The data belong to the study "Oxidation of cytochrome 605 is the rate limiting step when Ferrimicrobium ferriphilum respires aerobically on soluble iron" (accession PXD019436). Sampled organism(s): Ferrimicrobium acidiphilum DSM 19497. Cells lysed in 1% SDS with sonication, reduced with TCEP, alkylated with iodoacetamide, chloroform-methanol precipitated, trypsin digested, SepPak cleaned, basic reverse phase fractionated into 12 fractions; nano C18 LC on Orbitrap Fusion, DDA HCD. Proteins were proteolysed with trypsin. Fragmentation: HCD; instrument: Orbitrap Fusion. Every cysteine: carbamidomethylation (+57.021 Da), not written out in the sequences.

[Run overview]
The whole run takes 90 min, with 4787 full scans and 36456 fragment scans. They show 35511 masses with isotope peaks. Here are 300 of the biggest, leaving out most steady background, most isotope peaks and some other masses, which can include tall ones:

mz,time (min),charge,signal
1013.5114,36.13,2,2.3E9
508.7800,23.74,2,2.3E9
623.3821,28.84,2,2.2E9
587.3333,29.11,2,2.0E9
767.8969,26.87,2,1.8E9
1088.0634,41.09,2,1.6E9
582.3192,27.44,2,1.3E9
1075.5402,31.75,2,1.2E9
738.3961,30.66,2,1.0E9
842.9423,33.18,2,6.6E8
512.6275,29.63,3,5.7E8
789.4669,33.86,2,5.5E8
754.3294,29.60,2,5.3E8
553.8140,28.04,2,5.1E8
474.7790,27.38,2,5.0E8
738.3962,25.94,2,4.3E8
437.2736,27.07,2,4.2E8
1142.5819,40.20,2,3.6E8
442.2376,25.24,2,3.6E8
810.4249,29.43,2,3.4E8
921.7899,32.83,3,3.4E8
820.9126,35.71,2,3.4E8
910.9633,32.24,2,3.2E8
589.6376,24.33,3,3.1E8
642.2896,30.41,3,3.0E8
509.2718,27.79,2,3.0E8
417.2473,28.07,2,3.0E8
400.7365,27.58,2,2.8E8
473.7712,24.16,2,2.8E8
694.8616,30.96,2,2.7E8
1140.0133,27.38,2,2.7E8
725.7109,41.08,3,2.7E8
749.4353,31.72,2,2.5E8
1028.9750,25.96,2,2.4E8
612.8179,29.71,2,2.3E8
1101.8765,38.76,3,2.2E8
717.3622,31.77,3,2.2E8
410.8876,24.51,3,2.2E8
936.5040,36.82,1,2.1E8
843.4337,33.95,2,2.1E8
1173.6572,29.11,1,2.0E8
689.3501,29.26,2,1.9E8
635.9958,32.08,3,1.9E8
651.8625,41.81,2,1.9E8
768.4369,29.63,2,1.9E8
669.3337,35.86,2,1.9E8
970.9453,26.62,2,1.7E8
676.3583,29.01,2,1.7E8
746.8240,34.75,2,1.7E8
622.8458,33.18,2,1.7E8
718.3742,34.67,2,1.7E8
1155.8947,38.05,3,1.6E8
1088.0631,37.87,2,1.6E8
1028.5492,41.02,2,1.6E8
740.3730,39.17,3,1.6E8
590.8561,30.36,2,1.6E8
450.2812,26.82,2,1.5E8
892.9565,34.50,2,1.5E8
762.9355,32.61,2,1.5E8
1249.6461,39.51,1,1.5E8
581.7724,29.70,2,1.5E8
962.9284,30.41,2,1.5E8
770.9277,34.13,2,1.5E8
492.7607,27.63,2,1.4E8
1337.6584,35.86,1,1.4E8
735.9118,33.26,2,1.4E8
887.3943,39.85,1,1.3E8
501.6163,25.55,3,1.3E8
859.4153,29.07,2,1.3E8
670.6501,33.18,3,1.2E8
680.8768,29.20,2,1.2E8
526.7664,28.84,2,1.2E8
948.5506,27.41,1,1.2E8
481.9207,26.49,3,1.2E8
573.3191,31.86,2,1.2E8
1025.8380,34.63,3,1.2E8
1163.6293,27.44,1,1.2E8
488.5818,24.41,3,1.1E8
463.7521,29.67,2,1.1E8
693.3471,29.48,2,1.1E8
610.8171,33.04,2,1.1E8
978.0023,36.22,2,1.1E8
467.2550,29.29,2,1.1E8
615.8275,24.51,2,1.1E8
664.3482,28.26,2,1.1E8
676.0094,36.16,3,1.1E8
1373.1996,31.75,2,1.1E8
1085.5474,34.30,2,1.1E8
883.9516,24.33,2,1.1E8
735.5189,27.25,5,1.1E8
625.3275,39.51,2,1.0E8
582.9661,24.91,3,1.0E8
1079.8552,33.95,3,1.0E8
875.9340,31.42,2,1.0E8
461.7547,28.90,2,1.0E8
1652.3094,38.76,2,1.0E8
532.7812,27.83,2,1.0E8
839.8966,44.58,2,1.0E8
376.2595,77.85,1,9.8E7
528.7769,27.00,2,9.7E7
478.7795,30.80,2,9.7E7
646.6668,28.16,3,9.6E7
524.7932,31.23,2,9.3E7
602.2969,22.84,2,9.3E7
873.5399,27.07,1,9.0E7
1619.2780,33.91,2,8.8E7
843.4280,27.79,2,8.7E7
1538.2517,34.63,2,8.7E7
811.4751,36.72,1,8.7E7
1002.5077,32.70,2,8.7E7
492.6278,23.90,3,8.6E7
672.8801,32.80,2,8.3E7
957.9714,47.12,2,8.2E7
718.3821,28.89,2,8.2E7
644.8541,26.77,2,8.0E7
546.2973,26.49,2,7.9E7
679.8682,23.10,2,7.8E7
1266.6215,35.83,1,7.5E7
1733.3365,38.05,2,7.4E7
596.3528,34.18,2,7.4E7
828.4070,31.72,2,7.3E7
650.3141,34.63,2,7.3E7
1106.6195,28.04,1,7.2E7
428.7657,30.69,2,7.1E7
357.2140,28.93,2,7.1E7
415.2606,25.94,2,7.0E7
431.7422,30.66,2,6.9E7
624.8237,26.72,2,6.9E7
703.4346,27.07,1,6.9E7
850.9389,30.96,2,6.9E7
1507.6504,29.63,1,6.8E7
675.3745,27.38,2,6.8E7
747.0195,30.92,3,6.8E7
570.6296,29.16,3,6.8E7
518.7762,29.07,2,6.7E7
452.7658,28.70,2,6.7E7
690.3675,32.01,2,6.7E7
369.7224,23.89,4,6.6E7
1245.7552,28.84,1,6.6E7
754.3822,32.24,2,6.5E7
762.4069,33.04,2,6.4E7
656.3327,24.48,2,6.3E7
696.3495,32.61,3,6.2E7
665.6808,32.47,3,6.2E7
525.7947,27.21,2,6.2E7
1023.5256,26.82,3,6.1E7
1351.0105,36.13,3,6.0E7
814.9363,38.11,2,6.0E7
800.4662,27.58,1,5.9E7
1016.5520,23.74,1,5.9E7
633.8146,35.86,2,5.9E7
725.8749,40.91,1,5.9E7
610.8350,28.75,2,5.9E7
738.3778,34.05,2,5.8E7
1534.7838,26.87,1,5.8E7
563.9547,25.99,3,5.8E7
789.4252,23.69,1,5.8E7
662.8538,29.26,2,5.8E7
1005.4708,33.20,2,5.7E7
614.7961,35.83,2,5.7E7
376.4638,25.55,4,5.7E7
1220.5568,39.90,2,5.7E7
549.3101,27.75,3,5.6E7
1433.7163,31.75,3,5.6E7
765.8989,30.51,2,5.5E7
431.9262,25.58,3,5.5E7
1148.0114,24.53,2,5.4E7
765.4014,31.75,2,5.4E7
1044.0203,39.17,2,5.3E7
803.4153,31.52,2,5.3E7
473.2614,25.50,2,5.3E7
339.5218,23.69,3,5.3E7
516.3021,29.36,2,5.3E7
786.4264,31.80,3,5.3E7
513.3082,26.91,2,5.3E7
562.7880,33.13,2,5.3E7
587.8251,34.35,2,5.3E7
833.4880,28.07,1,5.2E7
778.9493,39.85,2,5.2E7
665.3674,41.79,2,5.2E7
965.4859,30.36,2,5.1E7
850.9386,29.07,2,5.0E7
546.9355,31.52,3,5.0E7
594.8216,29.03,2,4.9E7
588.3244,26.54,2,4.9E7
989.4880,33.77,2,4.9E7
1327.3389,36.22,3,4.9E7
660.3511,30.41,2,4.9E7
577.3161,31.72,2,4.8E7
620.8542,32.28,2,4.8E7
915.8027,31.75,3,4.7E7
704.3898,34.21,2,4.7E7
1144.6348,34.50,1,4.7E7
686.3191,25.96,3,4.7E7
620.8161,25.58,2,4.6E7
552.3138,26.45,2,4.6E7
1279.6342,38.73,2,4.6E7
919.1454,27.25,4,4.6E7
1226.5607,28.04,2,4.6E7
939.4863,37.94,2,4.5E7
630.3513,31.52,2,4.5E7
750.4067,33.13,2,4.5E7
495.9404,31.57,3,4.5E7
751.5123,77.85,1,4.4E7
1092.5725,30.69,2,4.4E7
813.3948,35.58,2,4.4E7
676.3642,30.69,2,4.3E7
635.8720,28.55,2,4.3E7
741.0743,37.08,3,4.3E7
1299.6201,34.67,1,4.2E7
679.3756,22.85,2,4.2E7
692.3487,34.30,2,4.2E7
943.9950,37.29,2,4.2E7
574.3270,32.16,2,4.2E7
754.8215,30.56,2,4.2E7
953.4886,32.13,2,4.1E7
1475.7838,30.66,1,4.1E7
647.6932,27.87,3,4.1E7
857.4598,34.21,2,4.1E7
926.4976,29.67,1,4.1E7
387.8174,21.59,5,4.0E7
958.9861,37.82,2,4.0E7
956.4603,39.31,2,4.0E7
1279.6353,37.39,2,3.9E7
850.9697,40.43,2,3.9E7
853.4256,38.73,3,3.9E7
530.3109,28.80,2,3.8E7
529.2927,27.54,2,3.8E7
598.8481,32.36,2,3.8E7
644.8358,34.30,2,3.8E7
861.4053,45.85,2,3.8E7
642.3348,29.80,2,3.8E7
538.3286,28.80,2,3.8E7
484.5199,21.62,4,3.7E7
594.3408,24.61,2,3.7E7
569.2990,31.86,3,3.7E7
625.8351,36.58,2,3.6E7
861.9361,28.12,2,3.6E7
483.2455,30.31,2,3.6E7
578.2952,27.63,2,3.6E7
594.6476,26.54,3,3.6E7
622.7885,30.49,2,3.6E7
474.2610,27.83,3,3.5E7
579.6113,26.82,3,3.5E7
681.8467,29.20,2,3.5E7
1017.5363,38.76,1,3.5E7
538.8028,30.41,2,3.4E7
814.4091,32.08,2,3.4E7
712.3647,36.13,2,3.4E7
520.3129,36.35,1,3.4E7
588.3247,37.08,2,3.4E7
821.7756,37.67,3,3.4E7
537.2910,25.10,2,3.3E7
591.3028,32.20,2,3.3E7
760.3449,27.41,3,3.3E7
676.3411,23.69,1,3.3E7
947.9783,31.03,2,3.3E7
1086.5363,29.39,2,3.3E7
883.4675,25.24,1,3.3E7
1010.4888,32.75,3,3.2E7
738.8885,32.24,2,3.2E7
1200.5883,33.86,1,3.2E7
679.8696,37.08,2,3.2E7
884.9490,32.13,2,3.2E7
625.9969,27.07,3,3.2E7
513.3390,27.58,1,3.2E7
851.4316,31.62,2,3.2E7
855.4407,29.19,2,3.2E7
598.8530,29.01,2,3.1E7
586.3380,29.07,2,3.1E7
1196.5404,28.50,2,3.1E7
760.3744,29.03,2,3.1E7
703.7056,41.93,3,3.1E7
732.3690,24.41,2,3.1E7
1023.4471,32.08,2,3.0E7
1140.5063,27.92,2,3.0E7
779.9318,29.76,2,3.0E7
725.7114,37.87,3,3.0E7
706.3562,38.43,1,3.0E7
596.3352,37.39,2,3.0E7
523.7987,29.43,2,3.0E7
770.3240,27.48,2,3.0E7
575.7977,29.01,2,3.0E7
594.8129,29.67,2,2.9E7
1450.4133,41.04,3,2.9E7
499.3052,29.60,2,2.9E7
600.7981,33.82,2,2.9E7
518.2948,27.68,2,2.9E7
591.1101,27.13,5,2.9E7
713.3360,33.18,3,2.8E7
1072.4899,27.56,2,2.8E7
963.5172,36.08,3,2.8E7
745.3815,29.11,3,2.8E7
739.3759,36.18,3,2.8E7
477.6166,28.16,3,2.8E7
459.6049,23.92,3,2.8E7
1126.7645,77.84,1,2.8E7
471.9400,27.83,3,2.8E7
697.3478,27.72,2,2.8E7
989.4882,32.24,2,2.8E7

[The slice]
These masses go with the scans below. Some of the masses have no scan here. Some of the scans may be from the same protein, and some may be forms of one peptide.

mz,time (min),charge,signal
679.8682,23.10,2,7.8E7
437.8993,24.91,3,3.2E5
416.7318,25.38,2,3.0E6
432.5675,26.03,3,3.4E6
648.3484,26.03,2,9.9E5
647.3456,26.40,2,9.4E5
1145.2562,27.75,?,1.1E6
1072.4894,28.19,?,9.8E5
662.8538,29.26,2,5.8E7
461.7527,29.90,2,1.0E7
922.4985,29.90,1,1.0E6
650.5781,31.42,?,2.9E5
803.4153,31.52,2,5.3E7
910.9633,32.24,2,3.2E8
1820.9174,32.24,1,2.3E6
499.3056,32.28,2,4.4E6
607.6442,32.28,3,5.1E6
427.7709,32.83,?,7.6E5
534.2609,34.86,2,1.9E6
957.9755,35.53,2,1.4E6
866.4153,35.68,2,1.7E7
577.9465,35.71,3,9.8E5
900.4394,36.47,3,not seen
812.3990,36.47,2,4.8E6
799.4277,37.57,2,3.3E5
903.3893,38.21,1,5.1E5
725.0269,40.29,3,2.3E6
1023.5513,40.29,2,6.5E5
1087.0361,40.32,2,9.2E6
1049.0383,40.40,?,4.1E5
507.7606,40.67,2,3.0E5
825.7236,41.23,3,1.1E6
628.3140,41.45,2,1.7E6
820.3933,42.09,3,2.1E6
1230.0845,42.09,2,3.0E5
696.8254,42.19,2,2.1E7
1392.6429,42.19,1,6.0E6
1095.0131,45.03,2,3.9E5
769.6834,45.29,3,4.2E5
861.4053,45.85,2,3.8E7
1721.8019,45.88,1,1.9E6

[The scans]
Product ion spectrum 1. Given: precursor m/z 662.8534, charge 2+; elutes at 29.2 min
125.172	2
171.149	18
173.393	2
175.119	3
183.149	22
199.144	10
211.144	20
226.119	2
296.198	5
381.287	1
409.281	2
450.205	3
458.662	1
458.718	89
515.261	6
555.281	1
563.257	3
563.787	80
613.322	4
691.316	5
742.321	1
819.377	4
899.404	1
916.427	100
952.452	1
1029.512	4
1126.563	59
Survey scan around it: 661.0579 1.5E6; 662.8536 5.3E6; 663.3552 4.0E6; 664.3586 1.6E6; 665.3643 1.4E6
Best hit: VVPLPQQSWDR - almost certain, 99%
Protein: Bacterial extracellular solute-binding protein (FEAC_02050, A0A0D8FX36)
Assignments: y7 at 916.43; y7++ at 458.72; y9++ at 563.79; y9 at 1126.56; int PL-CO at 183.15; int PL at 211.14; a2 at 171.15; b2 at 199.14; y8++ at 515.26; b3 at 296.20; y5 at 691.32; y10++ at 613.32; y8 at 1029.51; y6 at 819.38; y4 at 563.26; y7-NH3++ at 450.21; y1 at 175.12; int PQ at 226.12; b4 at 409.28; int PQQSWD at 742.32; y7-NH3 at 899.40; a4 at 381.29

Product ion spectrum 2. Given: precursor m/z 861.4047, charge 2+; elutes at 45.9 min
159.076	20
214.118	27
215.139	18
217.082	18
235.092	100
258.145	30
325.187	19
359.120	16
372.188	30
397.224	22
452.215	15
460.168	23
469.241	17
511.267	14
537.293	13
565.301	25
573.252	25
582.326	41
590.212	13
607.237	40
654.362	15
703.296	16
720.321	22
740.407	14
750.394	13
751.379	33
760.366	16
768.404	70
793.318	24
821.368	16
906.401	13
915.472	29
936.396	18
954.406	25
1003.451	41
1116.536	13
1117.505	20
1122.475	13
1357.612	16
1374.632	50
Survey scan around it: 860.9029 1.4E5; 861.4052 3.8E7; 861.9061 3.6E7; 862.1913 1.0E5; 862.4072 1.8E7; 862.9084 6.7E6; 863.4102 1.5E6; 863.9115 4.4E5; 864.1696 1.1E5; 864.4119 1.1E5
Best hit: SAVNPLWFTDNELTD - almost certain, 99%
Protein: Bacterial extracellular solute-binding protein (FEAC_02050, A0A0D8FX36)
Assignments: y2 at 235.09; b7 at 768.40; b12 at 1374.63; b6 at 582.33; b7-NH3 at 751.38; b4 at 372.19; b3 at 258.15; b8 at 915.47; int VN at 214.12; b6-NH3 at 565.30; y8 at 954.41; y5-H2O at 573.25; int TDNE at 460.17; int PLW at 397.22; b2 at 159.08; int NPL at 325.19; y8-H2O at 936.40; y2-H2O at 217.08; int LT at 215.14; b5 at 469.24; int DNE at 359.12; b12-NH3 at 1357.61; int PLWFTD at 760.37; b5-NH3 at 452.22; a7 at 740.41; int NPLW at 511.27; b7-H2O at 750.39; y9-H2O at 1122.48

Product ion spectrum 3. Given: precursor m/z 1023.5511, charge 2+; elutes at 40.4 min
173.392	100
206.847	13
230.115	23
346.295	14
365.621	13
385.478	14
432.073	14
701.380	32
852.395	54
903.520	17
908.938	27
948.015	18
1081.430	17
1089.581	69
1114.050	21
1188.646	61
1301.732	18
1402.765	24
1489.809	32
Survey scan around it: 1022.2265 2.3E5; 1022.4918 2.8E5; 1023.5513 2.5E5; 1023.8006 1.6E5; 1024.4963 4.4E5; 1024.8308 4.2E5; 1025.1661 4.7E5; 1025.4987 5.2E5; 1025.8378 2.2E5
Best hit: VTGGLESTIVGESEILSQVK - highly likely, 90%
Protein: Glutamyl-tRNA reductase (hemA, A0A0D8FWJ8)
Assignments: y10 at 1089.58; y11 at 1188.65; y14 at 1489.81; y13 at 1402.77; y12 at 1301.73; y8 at 903.52

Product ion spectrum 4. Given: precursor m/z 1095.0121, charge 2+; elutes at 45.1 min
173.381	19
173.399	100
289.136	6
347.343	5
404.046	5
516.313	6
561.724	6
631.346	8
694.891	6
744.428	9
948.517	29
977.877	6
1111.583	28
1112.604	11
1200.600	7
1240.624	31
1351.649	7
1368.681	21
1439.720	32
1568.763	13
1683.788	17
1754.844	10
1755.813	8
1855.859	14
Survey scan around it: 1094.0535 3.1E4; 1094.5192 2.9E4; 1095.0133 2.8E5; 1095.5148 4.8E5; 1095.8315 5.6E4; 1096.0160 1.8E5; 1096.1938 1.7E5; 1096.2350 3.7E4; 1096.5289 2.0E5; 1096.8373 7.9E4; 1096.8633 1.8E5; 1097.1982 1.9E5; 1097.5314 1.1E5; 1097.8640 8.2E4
Best hit: WFTADEAQEYGFIDQ[Deamidated]VIR - highly likely, 95%
Protein: ATP-dependent Clp protease proteolytic subunit (clpP1, A0A0D8FVW7)
Assignments: y12 at 1439.72; y10 at 1240.62; y8 at 948.52; y9 at 1111.58; y11 at 1368.68; y14 at 1683.79; y16 at 1855.86; y13 at 1568.76; y15 at 1754.84; y6 at 744.43; y5 at 631.35; y11-NH3 at 1351.65; y4 at 516.31

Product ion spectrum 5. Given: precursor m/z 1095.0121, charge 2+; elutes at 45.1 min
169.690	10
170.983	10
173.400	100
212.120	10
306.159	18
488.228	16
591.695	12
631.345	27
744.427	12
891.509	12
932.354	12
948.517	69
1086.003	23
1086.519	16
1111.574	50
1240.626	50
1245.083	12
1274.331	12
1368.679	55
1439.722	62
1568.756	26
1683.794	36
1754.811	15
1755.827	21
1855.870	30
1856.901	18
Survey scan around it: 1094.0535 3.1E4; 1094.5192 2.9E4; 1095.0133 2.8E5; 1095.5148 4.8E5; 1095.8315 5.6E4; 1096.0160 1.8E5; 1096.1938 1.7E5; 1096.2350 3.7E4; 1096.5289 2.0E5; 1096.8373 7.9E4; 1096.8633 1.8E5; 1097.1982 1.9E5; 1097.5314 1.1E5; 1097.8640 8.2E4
The same precursor as scan 4 and at about the same time. The peaks in common include scan 4's y9, y10, y11, y12, y13, y14, y15 and y16.
Best hit: WFTADEAQEYGFIDQ[Deamidated]VIR - highly likely, 95%
Protein: ATP-dependent Clp protease proteolytic subunit (clpP1, A0A0D8FVW7)
Assignments: y8 at 948.52; y12 at 1439.72; y11 at 1368.68; y10 at 1240.63; y9 at 1111.57; y14 at 1683.79; y16 at 1855.87; y5 at 631.35; y13 at 1568.76; precursor-H2O++ at 1086.00; y15 13C at 1755.83; a2 at 306.16; precursor-NH3++ at 1086.52; b4-H2O at 488.23; y15 at 1754.81; y6 at 744.43; y7 at 891.51

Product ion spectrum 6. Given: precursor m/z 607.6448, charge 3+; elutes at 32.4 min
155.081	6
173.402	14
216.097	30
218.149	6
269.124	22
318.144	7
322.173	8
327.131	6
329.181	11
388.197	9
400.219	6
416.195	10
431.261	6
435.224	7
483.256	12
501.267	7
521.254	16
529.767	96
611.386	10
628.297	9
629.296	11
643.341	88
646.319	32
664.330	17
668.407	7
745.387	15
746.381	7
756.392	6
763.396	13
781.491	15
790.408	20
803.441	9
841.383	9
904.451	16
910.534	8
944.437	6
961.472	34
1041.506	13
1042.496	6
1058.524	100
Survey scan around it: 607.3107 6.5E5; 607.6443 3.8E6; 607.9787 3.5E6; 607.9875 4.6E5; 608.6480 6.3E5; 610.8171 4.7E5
Best hit: SQIATYVPGNFPDNVAK - almost certain, 99%
Protein: Bacterial extracellular solute-binding protein (FEAC_02050, A0A0D8FX36)
Assignments: y10 at 1058.52; y10++ at 529.77; y6 at 643.34; y9 at 961.47; b6-H2O at 646.32; b2 at 216.10; int PGN at 269.12; y7 at 790.41; b6 at 664.33; y8 at 904.45; y10-NH3++ at 521.25; b7-H2O at 745.39; y10-NH3 at 1041.51; b7 at 763.40; b5-H2O at 483.26; b3 at 329.18; int PGNF at 416.20; y6++ at 322.17; b5 at 501.27; int ATYV at 435.22; y4 at 431.26; int PG at 155.08; int PDN at 327.13; b4 at 400.22; y9-NH3 at 944.44; y2 at 218.15

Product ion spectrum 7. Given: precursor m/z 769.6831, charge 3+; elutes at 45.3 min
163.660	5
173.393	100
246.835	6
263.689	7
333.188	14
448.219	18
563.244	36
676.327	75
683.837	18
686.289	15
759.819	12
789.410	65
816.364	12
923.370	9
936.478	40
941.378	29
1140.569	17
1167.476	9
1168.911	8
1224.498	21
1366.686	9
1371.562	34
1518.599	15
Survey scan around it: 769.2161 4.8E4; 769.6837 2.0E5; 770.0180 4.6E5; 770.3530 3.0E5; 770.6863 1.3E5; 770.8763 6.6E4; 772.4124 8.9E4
Best hit: EHEPWFDPEGFFIIDN[Deamidated]GTR - almost certain, 99%
Protein: Mycothiol synthase (mshD3, A0A0D8FUG1)
Assignments: y6 at 676.33; y7 at 789.41; y8 at 936.48; y5 at 563.24; b11 at 1371.56; b7 at 941.38; b10 at 1224.50; y4 at 448.22; y12++ at 683.84; y10 at 1140.57; b11++ at 686.29; y3 at 333.19; b13++ at 816.36; b12++ at 759.82; b9 at 1167.48; b7-H2O at 923.37

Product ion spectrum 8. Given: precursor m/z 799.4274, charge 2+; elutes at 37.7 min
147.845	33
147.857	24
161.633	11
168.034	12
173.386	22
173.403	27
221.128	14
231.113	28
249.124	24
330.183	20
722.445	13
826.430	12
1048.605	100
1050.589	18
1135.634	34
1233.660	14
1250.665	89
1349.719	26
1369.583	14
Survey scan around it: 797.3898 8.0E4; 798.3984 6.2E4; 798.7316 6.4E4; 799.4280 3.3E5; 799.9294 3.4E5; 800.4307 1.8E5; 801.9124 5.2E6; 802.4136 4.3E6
Best hit: FTVDSPTQFTLTLK - highly likely, 90%
Protein: Bacterial extracellular solute-binding protein (FEAC_02050, A0A0D8FX36)
Assignments: y9 at 1048.61; y11 at 1250.67; y10 at 1135.63; b2-H2O at 231.11; b2 at 249.12; b3-H2O at 330.18; a2 at 221.13; y6 at 722.45

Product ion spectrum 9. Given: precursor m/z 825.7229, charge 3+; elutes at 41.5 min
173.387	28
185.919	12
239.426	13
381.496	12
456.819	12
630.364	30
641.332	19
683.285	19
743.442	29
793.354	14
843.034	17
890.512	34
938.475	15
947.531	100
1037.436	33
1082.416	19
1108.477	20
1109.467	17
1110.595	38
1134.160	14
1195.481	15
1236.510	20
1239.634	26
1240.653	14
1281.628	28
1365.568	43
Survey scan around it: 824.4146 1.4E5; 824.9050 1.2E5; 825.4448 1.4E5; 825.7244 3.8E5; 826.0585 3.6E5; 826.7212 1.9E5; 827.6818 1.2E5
Best hit: DRW[Oxidation]FTADEAQEYGFIDQVIR - less likely, 35% / something unlisted - more likely than not, 65%
Protein: ATP-dependent Clp protease proteolytic subunit (clpP1, A0A0D8FVW7), if the peptide is right
Assignments: y8 at 947.53; b11 at 1365.57; y9 at 1110.60; y7 at 890.51; b8 at 1037.44; y5 at 630.36; y6 at 743.44; y10 at 1239.63; b9 at 1108.48; b10 at 1236.51; b11++ at 683.29; b6 at 793.35

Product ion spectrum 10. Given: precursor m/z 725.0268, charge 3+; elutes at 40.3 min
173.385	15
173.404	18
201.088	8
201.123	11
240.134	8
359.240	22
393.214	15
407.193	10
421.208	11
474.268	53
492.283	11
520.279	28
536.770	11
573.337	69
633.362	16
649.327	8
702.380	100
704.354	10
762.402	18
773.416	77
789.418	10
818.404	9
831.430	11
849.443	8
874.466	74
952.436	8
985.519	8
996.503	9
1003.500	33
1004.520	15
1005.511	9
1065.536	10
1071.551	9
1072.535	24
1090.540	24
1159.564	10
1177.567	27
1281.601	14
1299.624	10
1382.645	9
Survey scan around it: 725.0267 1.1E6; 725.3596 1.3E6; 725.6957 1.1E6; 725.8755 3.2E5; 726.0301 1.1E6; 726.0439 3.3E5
Best hit: LSGYVLESFSSQ[Deamidated]TAEVDALR - almost certain, 99%
Protein: Bacterial extracellular solute-binding protein (FEAC_02050, A0A0D8FX36)
Assignments: y6 at 702.38; y7 at 773.42; y8 at 874.47; y5 at 573.34; y4 at 474.27; y9 at 1003.50; b5 at 520.28; y11 at 1177.57; y10-H2O at 1072.54; y10 at 1090.54; y3 at 359.24; b7 at 762.40; b6 at 633.36; a4 at 393.21; b12-H2O at 1281.60; b8-H2O at 831.43; a5 at 492.28; b4 at 421.21; y10-H2O++ at 536.77; b2 at 201.12; y11-H2O at 1159.56; int SGYV at 407.19; b10-H2O at 1065.54; b12 at 1299.62; y15-H2O++ at 818.40; b13-H2O at 1382.65; b9 at 996.50; int AE at 201.09; b8 at 849.44; b3-H2O at 240.13

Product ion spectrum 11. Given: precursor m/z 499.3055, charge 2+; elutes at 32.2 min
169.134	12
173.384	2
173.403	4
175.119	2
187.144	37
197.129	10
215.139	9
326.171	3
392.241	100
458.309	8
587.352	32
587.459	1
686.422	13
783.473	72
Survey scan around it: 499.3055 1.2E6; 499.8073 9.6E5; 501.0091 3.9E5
Best hit: TLPVEGLIR - almost certain, 99%
Protein: Mycothiol synthase (mshD3, A0A0D8FUG1)
Assignments: y7++ at 392.24; y7 at 783.47; a2 at 187.14; y5 at 587.35; y6 at 686.42; b2-H2O at 197.13; b2 at 215.14; y4 at 458.31; int PVE at 326.17; y1 at 175.12

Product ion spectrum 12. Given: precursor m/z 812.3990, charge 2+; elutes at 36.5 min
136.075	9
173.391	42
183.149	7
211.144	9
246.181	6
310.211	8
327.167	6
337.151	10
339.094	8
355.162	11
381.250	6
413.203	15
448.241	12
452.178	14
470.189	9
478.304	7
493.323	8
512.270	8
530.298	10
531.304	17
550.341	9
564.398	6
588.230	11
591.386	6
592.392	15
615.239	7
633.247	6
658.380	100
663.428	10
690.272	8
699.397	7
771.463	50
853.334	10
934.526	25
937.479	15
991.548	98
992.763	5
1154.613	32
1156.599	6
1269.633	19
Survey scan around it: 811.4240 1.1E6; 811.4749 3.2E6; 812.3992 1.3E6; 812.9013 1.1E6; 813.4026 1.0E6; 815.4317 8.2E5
Best hit: N[Ammonia-loss]GSLDYGYLPLSDVK - more likely than not, 70% / something unlisted - less likely, 30%
Protein: Bacterial extracellular solute-binding protein (FEAC_02050, A0A0D8FX36), if the peptide is right
Assignments: y6 at 658.38; y9 at 991.55; y7 at 771.46; y10 at 1154.61; y8 at 934.53; y11 at 1269.63; int PLSD at 413.20; b5-H2O at 452.18; y4 at 448.24; b4 at 355.16; b8 at 853.33; b4-H2O at 337.15; b5 at 470.19; int LP at 211.14; imm Y at 136.08; int PLSDV at 512.27; b7 at 690.27; b6-H2O at 615.24; int LP-CO at 183.15; a4 at 327.17; b6 at 633.25; y2 at 246.18

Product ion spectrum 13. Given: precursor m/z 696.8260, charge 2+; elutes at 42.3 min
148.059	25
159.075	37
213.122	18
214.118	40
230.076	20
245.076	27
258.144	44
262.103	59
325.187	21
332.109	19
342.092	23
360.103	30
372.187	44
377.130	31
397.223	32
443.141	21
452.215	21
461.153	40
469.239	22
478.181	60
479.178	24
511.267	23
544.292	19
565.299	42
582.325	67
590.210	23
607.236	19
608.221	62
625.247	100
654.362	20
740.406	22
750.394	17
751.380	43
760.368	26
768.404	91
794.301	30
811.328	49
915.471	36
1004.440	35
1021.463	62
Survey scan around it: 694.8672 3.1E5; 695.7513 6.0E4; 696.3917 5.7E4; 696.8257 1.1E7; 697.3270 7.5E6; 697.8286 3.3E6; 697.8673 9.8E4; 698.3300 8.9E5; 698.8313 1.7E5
Against scan 2, this peptide measures about 329.16 Da lighter. The peaks in common include scan 2's b2, b3, b4, b5, b6, b7 and b8. Shifted by that mass: scan 2's y8 to 625.25 (y5 here).
Best hit: SAVNPLWFTDNE - almost certain, 99%
Protein: Bacterial extracellular solute-binding protein (FEAC_02050, A0A0D8FX36)
Assignments: y5 at 625.25; b7 at 768.40; b6 at 582.33; y8 at 1021.46; y5-NH3 at 608.22; y4 at 478.18; y2 at 262.10; y6 at 811.33; b4 at 372.19; b3 at 258.14; b7-NH3 at 751.38; b6-NH3 at 565.30; int VN at 214.12; y4-NH3 at 461.15; b2 at 159.08; b8 at 915.47; y8-NH3 at 1004.44; int PLW at 397.22; y3 at 377.13; y3-NH3 at 360.10; y6-NH3 at 794.30; y2-NH3 at 245.08; int PLWFTD at 760.37; y1 at 148.06; int NPLW at 511.27; a7 at 740.41; b5 at 469.24; int NPL at 325.19; b5-NH3 at 452.22; int DN at 230.08; y5-H2O at 607.24; int PLWF at 544.29; b7-H2O at 750.39

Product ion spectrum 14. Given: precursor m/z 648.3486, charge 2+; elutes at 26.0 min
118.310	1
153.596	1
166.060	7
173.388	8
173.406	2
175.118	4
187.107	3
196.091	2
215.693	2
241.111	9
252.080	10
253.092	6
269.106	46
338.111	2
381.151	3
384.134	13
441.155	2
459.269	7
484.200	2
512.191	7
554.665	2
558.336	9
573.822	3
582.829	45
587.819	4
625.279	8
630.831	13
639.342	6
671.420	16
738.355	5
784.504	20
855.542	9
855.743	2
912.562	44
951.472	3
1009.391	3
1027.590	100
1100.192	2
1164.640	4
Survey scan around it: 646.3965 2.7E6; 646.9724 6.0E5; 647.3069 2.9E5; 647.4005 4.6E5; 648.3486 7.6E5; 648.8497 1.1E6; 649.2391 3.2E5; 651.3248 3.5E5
Best hit: MHDGALLVNVAR - almost certain, 99%
Protein: Hydroxypyruvate reductase (FEAC_28300, A0A0D8FQ46)
Assignments: y10 at 1027.59; b2 at 269.11; y11++ at 582.83; y9 at 912.56; y7 at 784.50; y6 at 671.42; b3 at 384.13; a2 at 241.11; y5 at 558.34; y8 at 855.54; b6 at 625.28; b5 at 512.19; y4 at 459.27; precursor-H2O++ at 639.34; int HD at 253.09; b7 at 738.36; y11 at 1164.64; y1 at 175.12; y11-H2O++ at 573.82; b9 at 951.47; int HDGA at 381.15; a5 at 484.20; b4 at 441.16

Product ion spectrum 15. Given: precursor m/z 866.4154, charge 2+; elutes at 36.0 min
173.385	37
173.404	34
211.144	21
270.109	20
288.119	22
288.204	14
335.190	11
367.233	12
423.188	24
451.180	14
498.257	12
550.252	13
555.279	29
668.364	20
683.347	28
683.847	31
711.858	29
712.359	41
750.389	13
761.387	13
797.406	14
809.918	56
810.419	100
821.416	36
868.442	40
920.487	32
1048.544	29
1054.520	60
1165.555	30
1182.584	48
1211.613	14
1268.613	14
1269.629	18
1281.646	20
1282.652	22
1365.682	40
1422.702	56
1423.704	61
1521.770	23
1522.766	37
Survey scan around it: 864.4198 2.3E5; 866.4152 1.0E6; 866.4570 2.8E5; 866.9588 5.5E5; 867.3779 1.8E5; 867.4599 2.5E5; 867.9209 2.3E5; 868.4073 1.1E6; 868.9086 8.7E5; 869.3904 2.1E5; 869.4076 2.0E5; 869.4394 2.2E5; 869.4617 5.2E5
Best hit: ATDYVQWAELGYTSK - almost certain, 99%
Protein: Bacterial extracellular solute-binding protein (FEAC_02050, A0A0D8FX36)
Assignments: y9 at 1054.52; y10 at 1182.58; y8 at 868.44; y10-NH3 at 1165.56; y5 at 555.28; a4 at 423.19; y11 13C at 1282.65; b3 at 288.12; b3-H2O at 270.11; y11 at 1281.65; y6 at 668.36; b4 at 451.18; y7 at 797.41; b5 at 550.25; y4 at 498.26; y3 at 335.19

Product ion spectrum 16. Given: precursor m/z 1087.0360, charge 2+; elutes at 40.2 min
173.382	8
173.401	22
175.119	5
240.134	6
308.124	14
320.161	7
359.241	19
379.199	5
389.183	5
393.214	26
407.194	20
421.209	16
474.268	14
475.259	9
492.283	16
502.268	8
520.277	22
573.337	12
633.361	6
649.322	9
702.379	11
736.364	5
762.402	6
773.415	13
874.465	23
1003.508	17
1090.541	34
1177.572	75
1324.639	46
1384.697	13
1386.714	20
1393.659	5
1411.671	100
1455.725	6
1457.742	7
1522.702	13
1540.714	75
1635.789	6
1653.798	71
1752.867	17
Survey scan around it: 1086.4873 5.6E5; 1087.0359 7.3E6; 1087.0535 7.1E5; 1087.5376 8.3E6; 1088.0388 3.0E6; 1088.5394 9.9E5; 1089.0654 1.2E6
The same neutral mass as scan 10, in a different charge state and at about the same time. Shared peaks include scan 10's y4, y5, y6, y7, y8, y9, y10 and y11.
Best hit: LSGYVLESFSSQ[Deamidated]TAEVDALR - almost certain, 99%
Protein: Bacterial extracellular solute-binding protein (FEAC_02050, A0A0D8FX36)
Assignments: y13 at 1411.67; y14 at 1540.71; y11 at 1177.57; y15 at 1653.80; y12 at 1324.64; y10 at 1090.54; a4 at 393.21; y8 at 874.47; b5 at 520.28; int SGYV at 407.19; y3 at 359.24; y16 at 1752.87; y9 at 1003.51; a5 at 492.28; b4 at 421.21; int SGY at 308.12; y4 at 474.27; y7 at 773.42; y14-H2O at 1522.70; y5 at 573.34; y6 at 702.38; b5-H2O at 502.27; int GYV at 320.16; b7 at 762.40; b3-H2O at 240.13; b6 at 633.36; y15-H2O at 1635.79; y1 at 175.12; y13-H2O at 1393.66

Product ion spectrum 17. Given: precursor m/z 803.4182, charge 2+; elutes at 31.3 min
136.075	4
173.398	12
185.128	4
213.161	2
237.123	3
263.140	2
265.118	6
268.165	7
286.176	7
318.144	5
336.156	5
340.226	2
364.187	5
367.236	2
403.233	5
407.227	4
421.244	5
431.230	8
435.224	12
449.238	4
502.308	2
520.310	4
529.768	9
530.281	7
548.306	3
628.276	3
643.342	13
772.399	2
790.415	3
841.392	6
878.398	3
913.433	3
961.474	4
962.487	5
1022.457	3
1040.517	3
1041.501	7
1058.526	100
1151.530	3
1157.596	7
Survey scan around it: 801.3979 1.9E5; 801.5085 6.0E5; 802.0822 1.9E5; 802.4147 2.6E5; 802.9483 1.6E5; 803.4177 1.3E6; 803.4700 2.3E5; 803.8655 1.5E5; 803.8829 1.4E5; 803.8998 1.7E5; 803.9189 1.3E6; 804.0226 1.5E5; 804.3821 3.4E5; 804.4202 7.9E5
Relative to scan 6, this peptide measures about 215.09 Da lighter. The peaks in common include scan 6's y6, y7, y9, y10 and y10++. Moved by the same mass: scan 6's b4 to 185.13 (b2 here), b5 to 286.18 (b3 here), b6 to 449.24 (b4 here), b7 to 548.31 (b5 here).
Best hit: IATYVPGNFPDNVAK - almost certain, 99%
Protein: Bacterial extracellular solute-binding protein (FEAC_02050, A0A0D8FX36)
Assignments: y10 at 1058.53; y6 at 643.34; int ATYV at 435.22; y10++ at 529.77; b4-H2O at 431.23; y11 at 1157.60; b3-H2O at 268.17; y10-NH3 at 1041.50; b3 at 286.18; int TY at 265.12; int ATY-H2O at 318.14; int TYV at 364.19; int ATY at 336.16; a4 at 421.24; a5 at 520.31; imm Y at 136.08; b2 at 185.13; b4 at 449.24; y9 at 961.47; int TY-CO at 237.12; b5 at 548.31; int PGNFPD at 628.28; y7 at 790.42; y10-H2O at 1040.52; y7-H2O at 772.40; int YV at 263.14

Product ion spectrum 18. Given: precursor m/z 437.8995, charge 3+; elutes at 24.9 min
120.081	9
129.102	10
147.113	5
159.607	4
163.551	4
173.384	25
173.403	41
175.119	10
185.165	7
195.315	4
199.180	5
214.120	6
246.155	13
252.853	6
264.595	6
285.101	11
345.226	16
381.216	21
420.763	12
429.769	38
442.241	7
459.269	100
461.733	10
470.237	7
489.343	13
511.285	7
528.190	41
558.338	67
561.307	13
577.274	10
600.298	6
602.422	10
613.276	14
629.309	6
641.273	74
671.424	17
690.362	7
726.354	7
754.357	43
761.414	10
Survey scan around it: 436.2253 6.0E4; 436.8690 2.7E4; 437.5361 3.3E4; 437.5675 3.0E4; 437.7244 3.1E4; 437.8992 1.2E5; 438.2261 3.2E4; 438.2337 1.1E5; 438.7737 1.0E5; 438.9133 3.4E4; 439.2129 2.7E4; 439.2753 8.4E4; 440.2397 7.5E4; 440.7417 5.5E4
Against scan 14, this peptide measures about 15.99 Da heavier. Shared peaks include that scan's y1, y4, y5 and y6. Moved by the same mass: scan 14's b2 to 285.10, b5 to 528.19, b6 to 641.27, b7 to 754.36.
Best hit: M[Oxidation]HDGALLVNVAR - almost certain, 99%
Protein: Hydroxypyruvate reductase (FEAC_28300, A0A0D8FQ46)
Assignments: y4 at 459.27; b6 at 641.27; y5 at 558.34; b7 at 754.36; b5 at 528.19; y6 at 671.42; y3 at 345.23; a6 at 613.28; y2 at 246.16; b2 at 285.10; y1 at 175.12; b6-CH4SO at 577.27; b7-CH4SO at 690.36; y4-NH3 at 442.24; b5++ at 264.60; int VN at 214.12

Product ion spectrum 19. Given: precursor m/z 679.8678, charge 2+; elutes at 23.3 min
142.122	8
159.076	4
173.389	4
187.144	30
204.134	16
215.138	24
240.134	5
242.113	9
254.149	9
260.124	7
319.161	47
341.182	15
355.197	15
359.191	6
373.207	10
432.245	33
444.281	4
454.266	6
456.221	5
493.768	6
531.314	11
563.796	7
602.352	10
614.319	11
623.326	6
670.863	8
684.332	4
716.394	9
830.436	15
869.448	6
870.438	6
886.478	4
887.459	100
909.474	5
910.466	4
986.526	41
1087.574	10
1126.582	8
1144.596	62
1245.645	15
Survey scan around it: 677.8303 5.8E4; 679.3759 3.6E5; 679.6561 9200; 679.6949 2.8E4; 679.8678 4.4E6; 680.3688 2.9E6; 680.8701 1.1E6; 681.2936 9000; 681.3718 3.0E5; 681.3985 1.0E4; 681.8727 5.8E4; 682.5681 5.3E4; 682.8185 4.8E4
Best hit: unidentified

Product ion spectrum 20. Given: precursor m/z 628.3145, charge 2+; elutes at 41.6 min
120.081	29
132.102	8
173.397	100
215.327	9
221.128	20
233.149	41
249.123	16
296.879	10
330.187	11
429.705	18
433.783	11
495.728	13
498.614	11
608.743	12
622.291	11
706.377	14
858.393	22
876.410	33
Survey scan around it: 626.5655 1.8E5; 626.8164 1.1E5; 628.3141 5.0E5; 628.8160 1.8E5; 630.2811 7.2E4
Best hit: FTVDSPTQFTL - almost certain, 99%
Protein: Bacterial extracellular solute-binding protein (FEAC_02050, A0A0D8FX36)
Assignments: y2 at 233.15; b8 at 876.41; imm F at 120.08; b8-H2O at 858.39; a2 at 221.13; b2 at 249.12; y6 at 706.38; y1 at 132.10

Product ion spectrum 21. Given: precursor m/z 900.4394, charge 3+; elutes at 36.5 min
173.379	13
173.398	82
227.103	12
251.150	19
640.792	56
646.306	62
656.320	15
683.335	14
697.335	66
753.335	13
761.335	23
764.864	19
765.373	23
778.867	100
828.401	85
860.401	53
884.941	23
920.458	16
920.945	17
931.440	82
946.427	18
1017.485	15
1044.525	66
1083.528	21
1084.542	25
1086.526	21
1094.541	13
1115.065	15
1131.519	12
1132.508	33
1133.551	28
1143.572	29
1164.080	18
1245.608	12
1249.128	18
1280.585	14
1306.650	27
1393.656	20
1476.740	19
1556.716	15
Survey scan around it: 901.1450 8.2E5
Best hit: IHYDSHPMIGEIYVIAVDPEDTGK - highly likely, 90%
Protein: Mycothiol synthase (mshD3, A0A0D8FUG1)
Assignments: b13++ at 778.87; b14++ at 828.40; y9 at 931.44; b12++ at 697.34; y10 at 1044.53; y6 at 646.31; b11++ at 640.79; y8 at 860.40; y12 at 1306.65; y7 at 761.34; b15++ at 884.94; b12 at 1393.66; b2 at 251.15; b16++ at 920.46; b13 at 1556.72; b11 at 1280.59; b6 at 753.34; int PE at 227.10

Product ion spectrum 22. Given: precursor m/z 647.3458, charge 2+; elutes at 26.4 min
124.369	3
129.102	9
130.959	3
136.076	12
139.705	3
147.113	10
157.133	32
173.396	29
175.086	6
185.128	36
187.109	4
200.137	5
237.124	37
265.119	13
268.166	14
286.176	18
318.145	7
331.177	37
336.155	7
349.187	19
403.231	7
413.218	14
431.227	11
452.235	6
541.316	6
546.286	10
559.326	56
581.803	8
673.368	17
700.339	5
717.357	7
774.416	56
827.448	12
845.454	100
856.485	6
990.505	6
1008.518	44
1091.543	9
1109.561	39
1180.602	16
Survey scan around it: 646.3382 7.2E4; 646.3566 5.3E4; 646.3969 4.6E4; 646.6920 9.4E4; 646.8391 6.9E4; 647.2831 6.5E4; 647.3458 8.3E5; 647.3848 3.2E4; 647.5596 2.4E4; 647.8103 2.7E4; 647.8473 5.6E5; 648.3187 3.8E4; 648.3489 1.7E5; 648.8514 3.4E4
Best hit: LATYATNPLW[Oxidation]K - more likely than not, 75% / something unlisted - less likely, 25%
Protein: Bacterial extracellular solute-binding protein (FEAC_02050, A0A0D8FX36), if the peptide is right
Assignments: y7 at 845.45; y6 at 774.42; y4 at 559.33; y8 at 1008.52; y9 at 1109.56; int TY-CO at 237.12; y2-H2O at 331.18; b2 at 185.13; a2 at 157.13; y2 at 349.19; b3 at 286.18; y5 at 673.37; y10 at 1180.60; b3-H2O at 268.17; int PLW[Oxidation] at 413.22; int TY at 265.12; y7-H2O at 827.45; imm Y at 136.08; b4-H2O at 431.23; y1 at 147.11; y9-H2O++ at 546.29; y1-H2O at 129.10; y10-H2O++ at 581.80; int ATY-H2O at 318.15; b7-H2O at 717.36; int ATY at 336.16; y8-H2O at 990.51; y4-H2O at 541.32

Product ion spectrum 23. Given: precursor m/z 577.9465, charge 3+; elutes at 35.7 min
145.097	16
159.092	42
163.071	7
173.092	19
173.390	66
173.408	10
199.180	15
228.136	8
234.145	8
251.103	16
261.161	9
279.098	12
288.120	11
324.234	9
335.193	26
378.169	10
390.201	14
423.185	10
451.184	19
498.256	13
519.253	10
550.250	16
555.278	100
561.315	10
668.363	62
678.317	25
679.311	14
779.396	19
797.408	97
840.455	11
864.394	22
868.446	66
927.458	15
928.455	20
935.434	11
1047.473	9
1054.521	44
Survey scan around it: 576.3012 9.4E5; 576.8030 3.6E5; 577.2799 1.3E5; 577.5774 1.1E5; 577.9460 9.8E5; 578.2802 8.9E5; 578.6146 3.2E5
Same neutral mass as scan 15, at another charge and at about the same time. Recurring here: that scan's b5, y3, y4, y5, y6, y7, y8 and y9.
Best hit: ATDYVQWAELGYTSK - almost certain, 99%
Protein: Bacterial extracellular solute-binding protein (FEAC_02050, A0A0D8FX36)
Assignments: y5 at 555.28; y7 at 797.41; y8 at 868.45; y6 at 668.36; y9 at 1054.52; y3-H2O++ at 159.09; y3 at 335.19; b6 at 678.32; b7 at 864.39; b2 at 173.09; b4 at 451.18; y7-H2O at 779.40; a2 at 145.10; b5 at 550.25; int DY-CO at 251.10; y7-H2O++ at 390.20; y4 at 498.26; int DY at 279.10; b3 at 288.12; b8 at 935.43; a4 at 423.19; y9-NH3++ at 519.25; int DYV at 378.17; int VQ at 228.14; y2 at 234.15

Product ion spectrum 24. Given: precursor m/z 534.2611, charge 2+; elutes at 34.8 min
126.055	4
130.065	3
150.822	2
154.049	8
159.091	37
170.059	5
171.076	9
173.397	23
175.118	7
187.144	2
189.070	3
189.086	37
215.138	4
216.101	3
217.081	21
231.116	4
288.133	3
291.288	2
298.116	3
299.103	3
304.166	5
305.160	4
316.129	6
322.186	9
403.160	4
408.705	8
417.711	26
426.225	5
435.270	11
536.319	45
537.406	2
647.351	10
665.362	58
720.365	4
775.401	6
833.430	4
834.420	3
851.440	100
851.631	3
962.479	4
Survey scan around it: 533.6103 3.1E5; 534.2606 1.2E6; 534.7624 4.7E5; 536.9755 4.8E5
Best hit: SEWETIFR - almost certain, 99%
Protein: Putative lipoate-protein ligase A (lplA, A0A0D8FUS8)
Assignments: y6 at 851.44; y5 at 665.36; y4 at 536.32; imm W at 159.09; a2 at 189.09; y6-NH3++ at 417.71; b2 at 217.08; y3 at 435.27; y5-H2O at 647.35; y2 at 322.19; y1 at 175.12; int EW at 316.13; y6++ at 426.23; b3 at 403.16; y6-H2O at 833.43; int TI at 215.14; y2-NH3 at 305.16; y7-H2O at 962.48; int EW-CO at 288.13; y6-NH3 at 834.42; int EW-H2O at 298.12; int TI-CO at 187.14

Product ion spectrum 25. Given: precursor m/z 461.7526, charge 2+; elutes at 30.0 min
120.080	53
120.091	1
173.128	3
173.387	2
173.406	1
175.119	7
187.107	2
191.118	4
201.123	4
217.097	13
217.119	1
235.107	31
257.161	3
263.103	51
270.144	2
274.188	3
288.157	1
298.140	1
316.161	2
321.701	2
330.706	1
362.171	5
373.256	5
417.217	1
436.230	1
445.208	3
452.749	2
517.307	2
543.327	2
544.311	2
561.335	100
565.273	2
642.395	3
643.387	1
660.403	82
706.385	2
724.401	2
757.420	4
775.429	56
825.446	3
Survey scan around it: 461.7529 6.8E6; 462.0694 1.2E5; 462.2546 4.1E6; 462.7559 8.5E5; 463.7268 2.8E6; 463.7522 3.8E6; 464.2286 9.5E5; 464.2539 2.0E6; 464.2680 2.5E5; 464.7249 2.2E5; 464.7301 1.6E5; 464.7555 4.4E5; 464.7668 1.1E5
Best hit: FDVTSVVR - almost certain, 99%
Protein: Uncharacterized protein (FEAC_02790, A0A0D8FYV0)
Assignments: y5 at 561.34; y6 at 660.40; y7 at 775.43; imm F at 120.08; b2 at 263.10; a2 at 235.11; y1 at 175.12; b3 at 362.17; y3 at 373.26; int VT at 201.12; y7-H2O at 757.42; int VT-CO at 173.13; y2 at 274.19; y2-NH3 at 257.16; y6-H2O at 642.40; b4-H2O at 445.21; y5-H2O at 543.33; precursor-H2O++ at 452.75; int SV at 187.11; y6-H2O++ at 321.70; int VTS-H2O at 270.14; y5-NH3 at 544.31; y6++ at 330.71; int VTS at 288.16

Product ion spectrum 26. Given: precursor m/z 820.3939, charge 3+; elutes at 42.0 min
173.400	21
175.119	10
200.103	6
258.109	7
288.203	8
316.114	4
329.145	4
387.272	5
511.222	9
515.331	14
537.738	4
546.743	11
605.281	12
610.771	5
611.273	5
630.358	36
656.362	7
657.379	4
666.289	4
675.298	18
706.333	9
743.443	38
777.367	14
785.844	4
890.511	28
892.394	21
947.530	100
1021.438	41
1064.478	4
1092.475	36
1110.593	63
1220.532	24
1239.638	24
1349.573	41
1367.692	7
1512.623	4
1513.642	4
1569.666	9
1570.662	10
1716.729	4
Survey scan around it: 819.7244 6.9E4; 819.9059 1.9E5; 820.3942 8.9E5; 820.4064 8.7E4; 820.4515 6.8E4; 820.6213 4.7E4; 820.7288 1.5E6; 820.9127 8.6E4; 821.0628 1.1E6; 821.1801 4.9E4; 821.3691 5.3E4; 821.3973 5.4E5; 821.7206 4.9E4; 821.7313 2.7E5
Best hit: DRWFTADEAQEYGFIDQVIR - almost certain, 99%
Protein: ATP-dependent Clp protease proteolytic subunit (clpP1, A0A0D8FVW7)
Assignments: y8 at 947.53; y9 at 1110.59; b8 at 1021.44; b11 at 1349.57; y6 at 743.44; y5 at 630.36; b9 at 1092.48; y7 at 890.51; b10 at 1220.53; y10 at 1239.64; b7 at 892.39; b11++ at 675.30; y4 at 515.33; b6 at 777.37; b4 at 605.28; b9++ at 546.74; b13 13C at 1570.66; y1 at 175.12; b13 at 1569.67; b8++ at 511.22; b5 at 706.33; y2 at 288.20; int QE at 258.11; y11 at 1367.69; int AQ at 200.10; b10++ 13C at 611.27; y3 at 387.27; b10++ at 610.77; a9 at 1064.48; b11-H2O++ at 666.29; b14 at 1716.73; b9-H2O++ at 537.74; int EAQ at 329.15; int ADE at 316.11

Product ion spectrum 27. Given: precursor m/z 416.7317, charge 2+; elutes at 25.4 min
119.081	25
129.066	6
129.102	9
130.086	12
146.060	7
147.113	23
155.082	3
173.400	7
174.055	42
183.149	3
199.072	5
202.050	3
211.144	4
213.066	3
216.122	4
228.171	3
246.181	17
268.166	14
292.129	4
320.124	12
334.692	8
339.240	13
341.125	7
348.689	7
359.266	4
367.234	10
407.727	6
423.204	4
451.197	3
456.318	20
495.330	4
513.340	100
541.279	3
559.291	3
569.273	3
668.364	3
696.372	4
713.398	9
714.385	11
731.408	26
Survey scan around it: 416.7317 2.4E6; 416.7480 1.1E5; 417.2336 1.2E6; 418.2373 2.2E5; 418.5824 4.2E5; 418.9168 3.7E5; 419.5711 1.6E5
Best hit: TW[Dioxidation]GPLVK - highly likely, 90%
Protein: Bacterial extracellular solute-binding protein (FEAC_02050, A0A0D8FX36)
Assignments: y5 at 513.34; y6 at 731.41; y1 at 147.11; y4 at 456.32; y2 at 246.18; int GPL at 268.17; b2 at 320.12; y1-NH3 at 130.09; y6-NH3 at 714.39; int GPLV at 367.23; y1-H2O at 129.10; precursor-H2O++ at 407.73; a2 at 292.13; y3 at 359.27; int PL at 211.14; int GP at 155.08; b5-H2O at 569.27; int PL-CO at 183.15; y2-H2O at 228.17

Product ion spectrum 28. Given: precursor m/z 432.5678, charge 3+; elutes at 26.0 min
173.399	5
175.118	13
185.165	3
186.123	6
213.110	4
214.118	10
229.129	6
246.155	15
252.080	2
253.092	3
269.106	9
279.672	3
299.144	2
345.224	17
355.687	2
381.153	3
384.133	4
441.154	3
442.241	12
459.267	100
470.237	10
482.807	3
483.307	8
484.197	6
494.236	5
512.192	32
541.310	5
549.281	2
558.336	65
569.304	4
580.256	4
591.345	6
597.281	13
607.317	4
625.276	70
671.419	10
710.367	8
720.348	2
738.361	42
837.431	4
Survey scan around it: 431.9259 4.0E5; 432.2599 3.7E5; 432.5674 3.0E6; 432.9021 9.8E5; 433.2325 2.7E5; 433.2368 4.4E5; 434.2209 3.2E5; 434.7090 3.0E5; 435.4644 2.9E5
The same neutral mass as scan 14, in a different charge state and at about the same time. Recurring here: scan 14's b4, b5, b6, b7, y1, y4, y5 and y6.
Best hit: MHDGALLVNVAR - almost certain, 99%
Protein: Hydroxypyruvate reductase (FEAC_28300, A0A0D8FQ46)
Assignments: y4 at 459.27; b6 at 625.28; y5 at 558.34; b7 at 738.36; b5 at 512.19; y3 at 345.22; y2 at 246.16; y1 at 175.12; a6 at 597.28; y4-NH3 at 442.24; y6 at 671.42; int VN at 214.12; b2 at 269.11; a7 at 710.37; y2-NH3 at 229.13; a5 at 484.20; int VN-CO at 186.12; y5-NH3 at 541.31; b3 at 384.13; b8 at 837.43; int HD at 253.09; int HDGA at 381.15; y5++ at 279.67; b4 at 441.15; b7-H2O at 720.35

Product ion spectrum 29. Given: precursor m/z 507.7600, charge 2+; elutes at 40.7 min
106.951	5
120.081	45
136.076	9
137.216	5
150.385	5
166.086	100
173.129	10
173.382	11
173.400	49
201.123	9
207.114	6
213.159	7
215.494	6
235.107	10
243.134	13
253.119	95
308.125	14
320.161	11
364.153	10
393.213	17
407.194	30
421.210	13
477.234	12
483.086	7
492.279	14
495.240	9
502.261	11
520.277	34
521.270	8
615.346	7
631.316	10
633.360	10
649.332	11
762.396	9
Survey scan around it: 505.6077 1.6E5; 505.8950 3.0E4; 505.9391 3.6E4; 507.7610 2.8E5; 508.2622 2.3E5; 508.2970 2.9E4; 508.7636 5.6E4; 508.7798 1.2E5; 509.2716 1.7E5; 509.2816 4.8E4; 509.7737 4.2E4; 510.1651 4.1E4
Relative to scan 16, the neutral mass is about 1158.55 Da lighter. Recurring here: that scan's b4, b5, b6 and b7. Moved by the same mass: that scan's y12 to 166.09 (y1 here), y13 to 253.12 (y2 here), y15 to 495.24 (y4 here).
Best hit: LSGYVLESF - almost certain, 99%
Protein: Bacterial extracellular solute-binding protein (FEAC_02050, A0A0D8FX36)
Assignments: y1 at 166.09; y2 at 253.12; imm F at 120.08; b5 at 520.28; int SGYV at 407.19; a4 at 393.21; int SGY at 308.13; a5 at 492.28; b4 at 421.21; int LE at 243.13; y4-H2O at 477.23; b5-H2O at 502.26; int GYV at 320.16; y2-H2O at 235.11; y3-H2O at 364.15; b6 at 633.36; a2 at 173.13; b7 at 762.40; b2 at 201.12; y4 at 495.24; imm Y at 136.08; int VL at 213.16; b6-H2O at 615.35

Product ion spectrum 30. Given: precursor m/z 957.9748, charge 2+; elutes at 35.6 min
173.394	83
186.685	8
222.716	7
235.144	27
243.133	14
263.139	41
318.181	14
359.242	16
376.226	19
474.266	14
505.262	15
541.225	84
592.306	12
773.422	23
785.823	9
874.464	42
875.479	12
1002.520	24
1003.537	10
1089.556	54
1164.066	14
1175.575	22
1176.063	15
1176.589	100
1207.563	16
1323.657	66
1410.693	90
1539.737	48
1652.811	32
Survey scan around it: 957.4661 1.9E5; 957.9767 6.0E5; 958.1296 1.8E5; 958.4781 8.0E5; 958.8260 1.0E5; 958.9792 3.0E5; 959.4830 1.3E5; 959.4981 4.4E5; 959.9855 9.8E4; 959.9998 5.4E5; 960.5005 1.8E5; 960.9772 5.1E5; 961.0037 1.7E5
Relative to scan 16, the neutral mass is about 258.12 Da lighter. Shared peaks include scan 16's y3, y4, y7 and y8.
Best hit: YVLESFSSQTAEVDALR - almost certain, 99%
Protein: Bacterial extracellular solute-binding protein (FEAC_02050, A0A0D8FX36)
Assignments: y11 at 1176.59; y13 at 1410.69; y12 at 1323.66; y10 at 1089.56; y14 at 1539.74; y8 at 874.46; b2 at 263.14; y15 at 1652.81; a2 at 235.14; y9 at 1002.52; y7 at 773.42; b3 at 376.23; y3 at 359.24; b4 at 505.26; int LE at 243.13; y4 at 474.27; b5 at 592.31

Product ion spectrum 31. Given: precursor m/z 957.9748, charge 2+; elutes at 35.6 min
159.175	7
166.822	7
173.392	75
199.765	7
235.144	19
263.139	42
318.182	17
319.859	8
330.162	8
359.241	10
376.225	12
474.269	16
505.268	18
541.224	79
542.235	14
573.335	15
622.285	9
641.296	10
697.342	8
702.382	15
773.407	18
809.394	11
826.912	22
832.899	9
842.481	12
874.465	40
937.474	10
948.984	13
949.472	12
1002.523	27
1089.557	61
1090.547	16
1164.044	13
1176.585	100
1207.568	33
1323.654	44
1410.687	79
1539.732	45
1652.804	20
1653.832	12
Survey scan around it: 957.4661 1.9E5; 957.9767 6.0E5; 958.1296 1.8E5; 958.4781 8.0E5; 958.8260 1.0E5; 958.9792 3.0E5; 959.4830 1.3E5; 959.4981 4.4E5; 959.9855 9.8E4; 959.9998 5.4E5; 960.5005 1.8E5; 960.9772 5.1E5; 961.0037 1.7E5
Same precursor as scan 30 and at about the same time. The peaks in common include that scan's y8, y9, y10, y11, y12, y13, y14 and y15.
Best hit: YVLESFSSQTAEVDALR - almost certain, 99%
Protein: Bacterial extracellular solute-binding protein (FEAC_02050, A0A0D8FX36)
Assignments: y11 at 1176.59; y13 at 1410.69; y10 at 1089.56; y14 at 1539.73; y12 at 1323.65; b2 at 263.14; y8 at 874.47; y9 at 1002.52; y15++ at 826.91; y15 at 1652.80; a2 at 235.14; y7 at 773.41; b4 at 505.27; y4 at 474.27; y6 at 702.38; y5 at 573.34; b3 at 376.23; precursor-NH3++ at 949.47; y3 at 359.24; y13-NH3++ at 697.34

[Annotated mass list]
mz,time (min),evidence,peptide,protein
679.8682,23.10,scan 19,unassigned,-
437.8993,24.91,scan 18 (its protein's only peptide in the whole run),M[Oxidation]HDGALLVNVAR,Hydroxypyruvate reductase (A0A0D8FQ46) (rests on one peptide)
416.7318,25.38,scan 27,TW[Dioxidation]GPLVK,Bacterial extracellular solute-binding protein (A0A0D8FX36)
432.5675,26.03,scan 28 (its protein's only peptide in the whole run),MHDGALLVNVAR,Hydroxypyruvate reductase (A0A0D8FQ46) (rests on one peptide)
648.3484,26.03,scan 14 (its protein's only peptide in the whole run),MHDGALLVNVAR,Hydroxypyruvate reductase (A0A0D8FQ46) (rests on one peptide)
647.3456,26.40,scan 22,LATYATNPLW[Oxidation]K (uncertain),"Bacterial extracellular solute-binding protein (A0A0D8FX36), if the peptide is right"
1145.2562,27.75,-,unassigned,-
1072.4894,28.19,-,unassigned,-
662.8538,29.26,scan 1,VVPLPQQSWDR,Bacterial extracellular solute-binding protein (A0A0D8FX36)
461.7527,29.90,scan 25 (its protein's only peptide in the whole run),FDVTSVVR,Uncharacterized protein (A0A0D8FYV0) (rests on one peptide)
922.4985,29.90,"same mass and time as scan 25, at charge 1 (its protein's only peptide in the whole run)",FDVTSVVR,Uncharacterized protein (A0A0D8FYV0) (rests on one peptide)
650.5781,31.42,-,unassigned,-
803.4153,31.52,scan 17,IATYVPGNFPDNVAK,Bacterial extracellular solute-binding protein (A0A0D8FX36)
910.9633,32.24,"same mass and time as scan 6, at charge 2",SQIATYVPGNFPDNVAK,Bacterial extracellular solute-binding protein (A0A0D8FX36)
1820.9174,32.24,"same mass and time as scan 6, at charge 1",SQIATYVPGNFPDNVAK,Bacterial extracellular solute-binding protein (A0A0D8FX36)
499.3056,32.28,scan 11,TLPVEGLIR,mshD3
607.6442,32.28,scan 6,SQIATYVPGNFPDNVAK,Bacterial extracellular solute-binding protein (A0A0D8FX36)
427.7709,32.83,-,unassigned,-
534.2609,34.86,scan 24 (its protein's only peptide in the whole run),SEWETIFR,lplA (rests on one peptide)
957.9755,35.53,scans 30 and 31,YVLESFSSQTAEVDALR,Bacterial extracellular solute-binding protein (A0A0D8FX36)
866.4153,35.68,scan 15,ATDYVQWAELGYTSK,Bacterial extracellular solute-binding protein (A0A0D8FX36)
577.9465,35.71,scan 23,ATDYVQWAELGYTSK,Bacterial extracellular solute-binding protein (A0A0D8FX36)
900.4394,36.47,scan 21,IHYDSHPMIGEIYVIAVDPEDTGK,mshD3
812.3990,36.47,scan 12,N[Ammonia-loss]GSLDYGYLPLSDVK (uncertain),"Bacterial extracellular solute-binding protein (A0A0D8FX36), if the peptide is right"
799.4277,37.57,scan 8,FTVDSPTQFTLTLK,Bacterial extracellular solute-binding protein (A0A0D8FX36)
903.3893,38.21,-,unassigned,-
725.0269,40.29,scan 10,LSGYVLESFSSQ[Deamidated]TAEVDALR,Bacterial extracellular solute-binding protein (A0A0D8FX36)
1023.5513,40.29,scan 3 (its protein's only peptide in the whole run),VTGGLESTIVGESEILSQVK,hemA (rests on one peptide)
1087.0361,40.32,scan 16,LSGYVLESFSSQ[Deamidated]TAEVDALR,Bacterial extracellular solute-binding protein (A0A0D8FX36)
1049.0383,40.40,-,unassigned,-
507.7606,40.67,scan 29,LSGYVLESF,Bacterial extracellular solute-binding protein (A0A0D8FX36)
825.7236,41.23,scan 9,DRW[Oxidation]FTADEAQEYGFIDQVIR (only a guess),"clpP1, if the peptide is right"
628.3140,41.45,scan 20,FTVDSPTQFTL,Bacterial extracellular solute-binding protein (A0A0D8FX36)
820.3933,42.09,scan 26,DRWFTADEAQEYGFIDQVIR,clpP1
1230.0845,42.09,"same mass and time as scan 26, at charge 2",DRWFTADEAQEYGFIDQVIR,clpP1
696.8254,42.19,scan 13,SAVNPLWFTDNE,Bacterial extracellular solute-binding protein (A0A0D8FX36)
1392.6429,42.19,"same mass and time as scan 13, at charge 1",SAVNPLWFTDNE,Bacterial extracellular solute-binding protein (A0A0D8FX36)
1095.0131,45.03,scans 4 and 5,WFTADEAQEYGFIDQ[Deamidated]VIR,clpP1
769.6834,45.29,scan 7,EHEPWFDPEGFFIIDN[Deamidated]GTR,mshD3
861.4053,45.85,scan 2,SAVNPLWFTDNELTD,Bacterial extracellular solute-binding protein (A0A0D8FX36)
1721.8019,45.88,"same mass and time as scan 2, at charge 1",SAVNPLWFTDNELTD,Bacterial extracellular solute-binding protein (A0A0D8FX36)

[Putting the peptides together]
- Scans 1, 2, 6, 8, 10, 13, 15, 16, 17, 20, 23, 27, 29, 30 and 31: 12 peptides of Bacterial extracellular solute-binding protein (FEAC_02050, A0A0D8FX36). These scans cover residues 145-201, 276-295 and 326-347 of its 605 residues. Scans 12 and 22 may belong here too.
- Scans 4, 5 and 26: 2 peptides of ATP-dependent Clp protease proteolytic subunit (clpP1, A0A0D8FVW7). These scans cover residues 189-208 of its 221 residues. Scan 9 may belong here too.
- Scans 7, 11 and 21: 3 peptides of Mycothiol synthase (mshD3, A0A0D8FUG1). These scans cover residues 143-151, 195-213 and 222-245 of its 309 residues.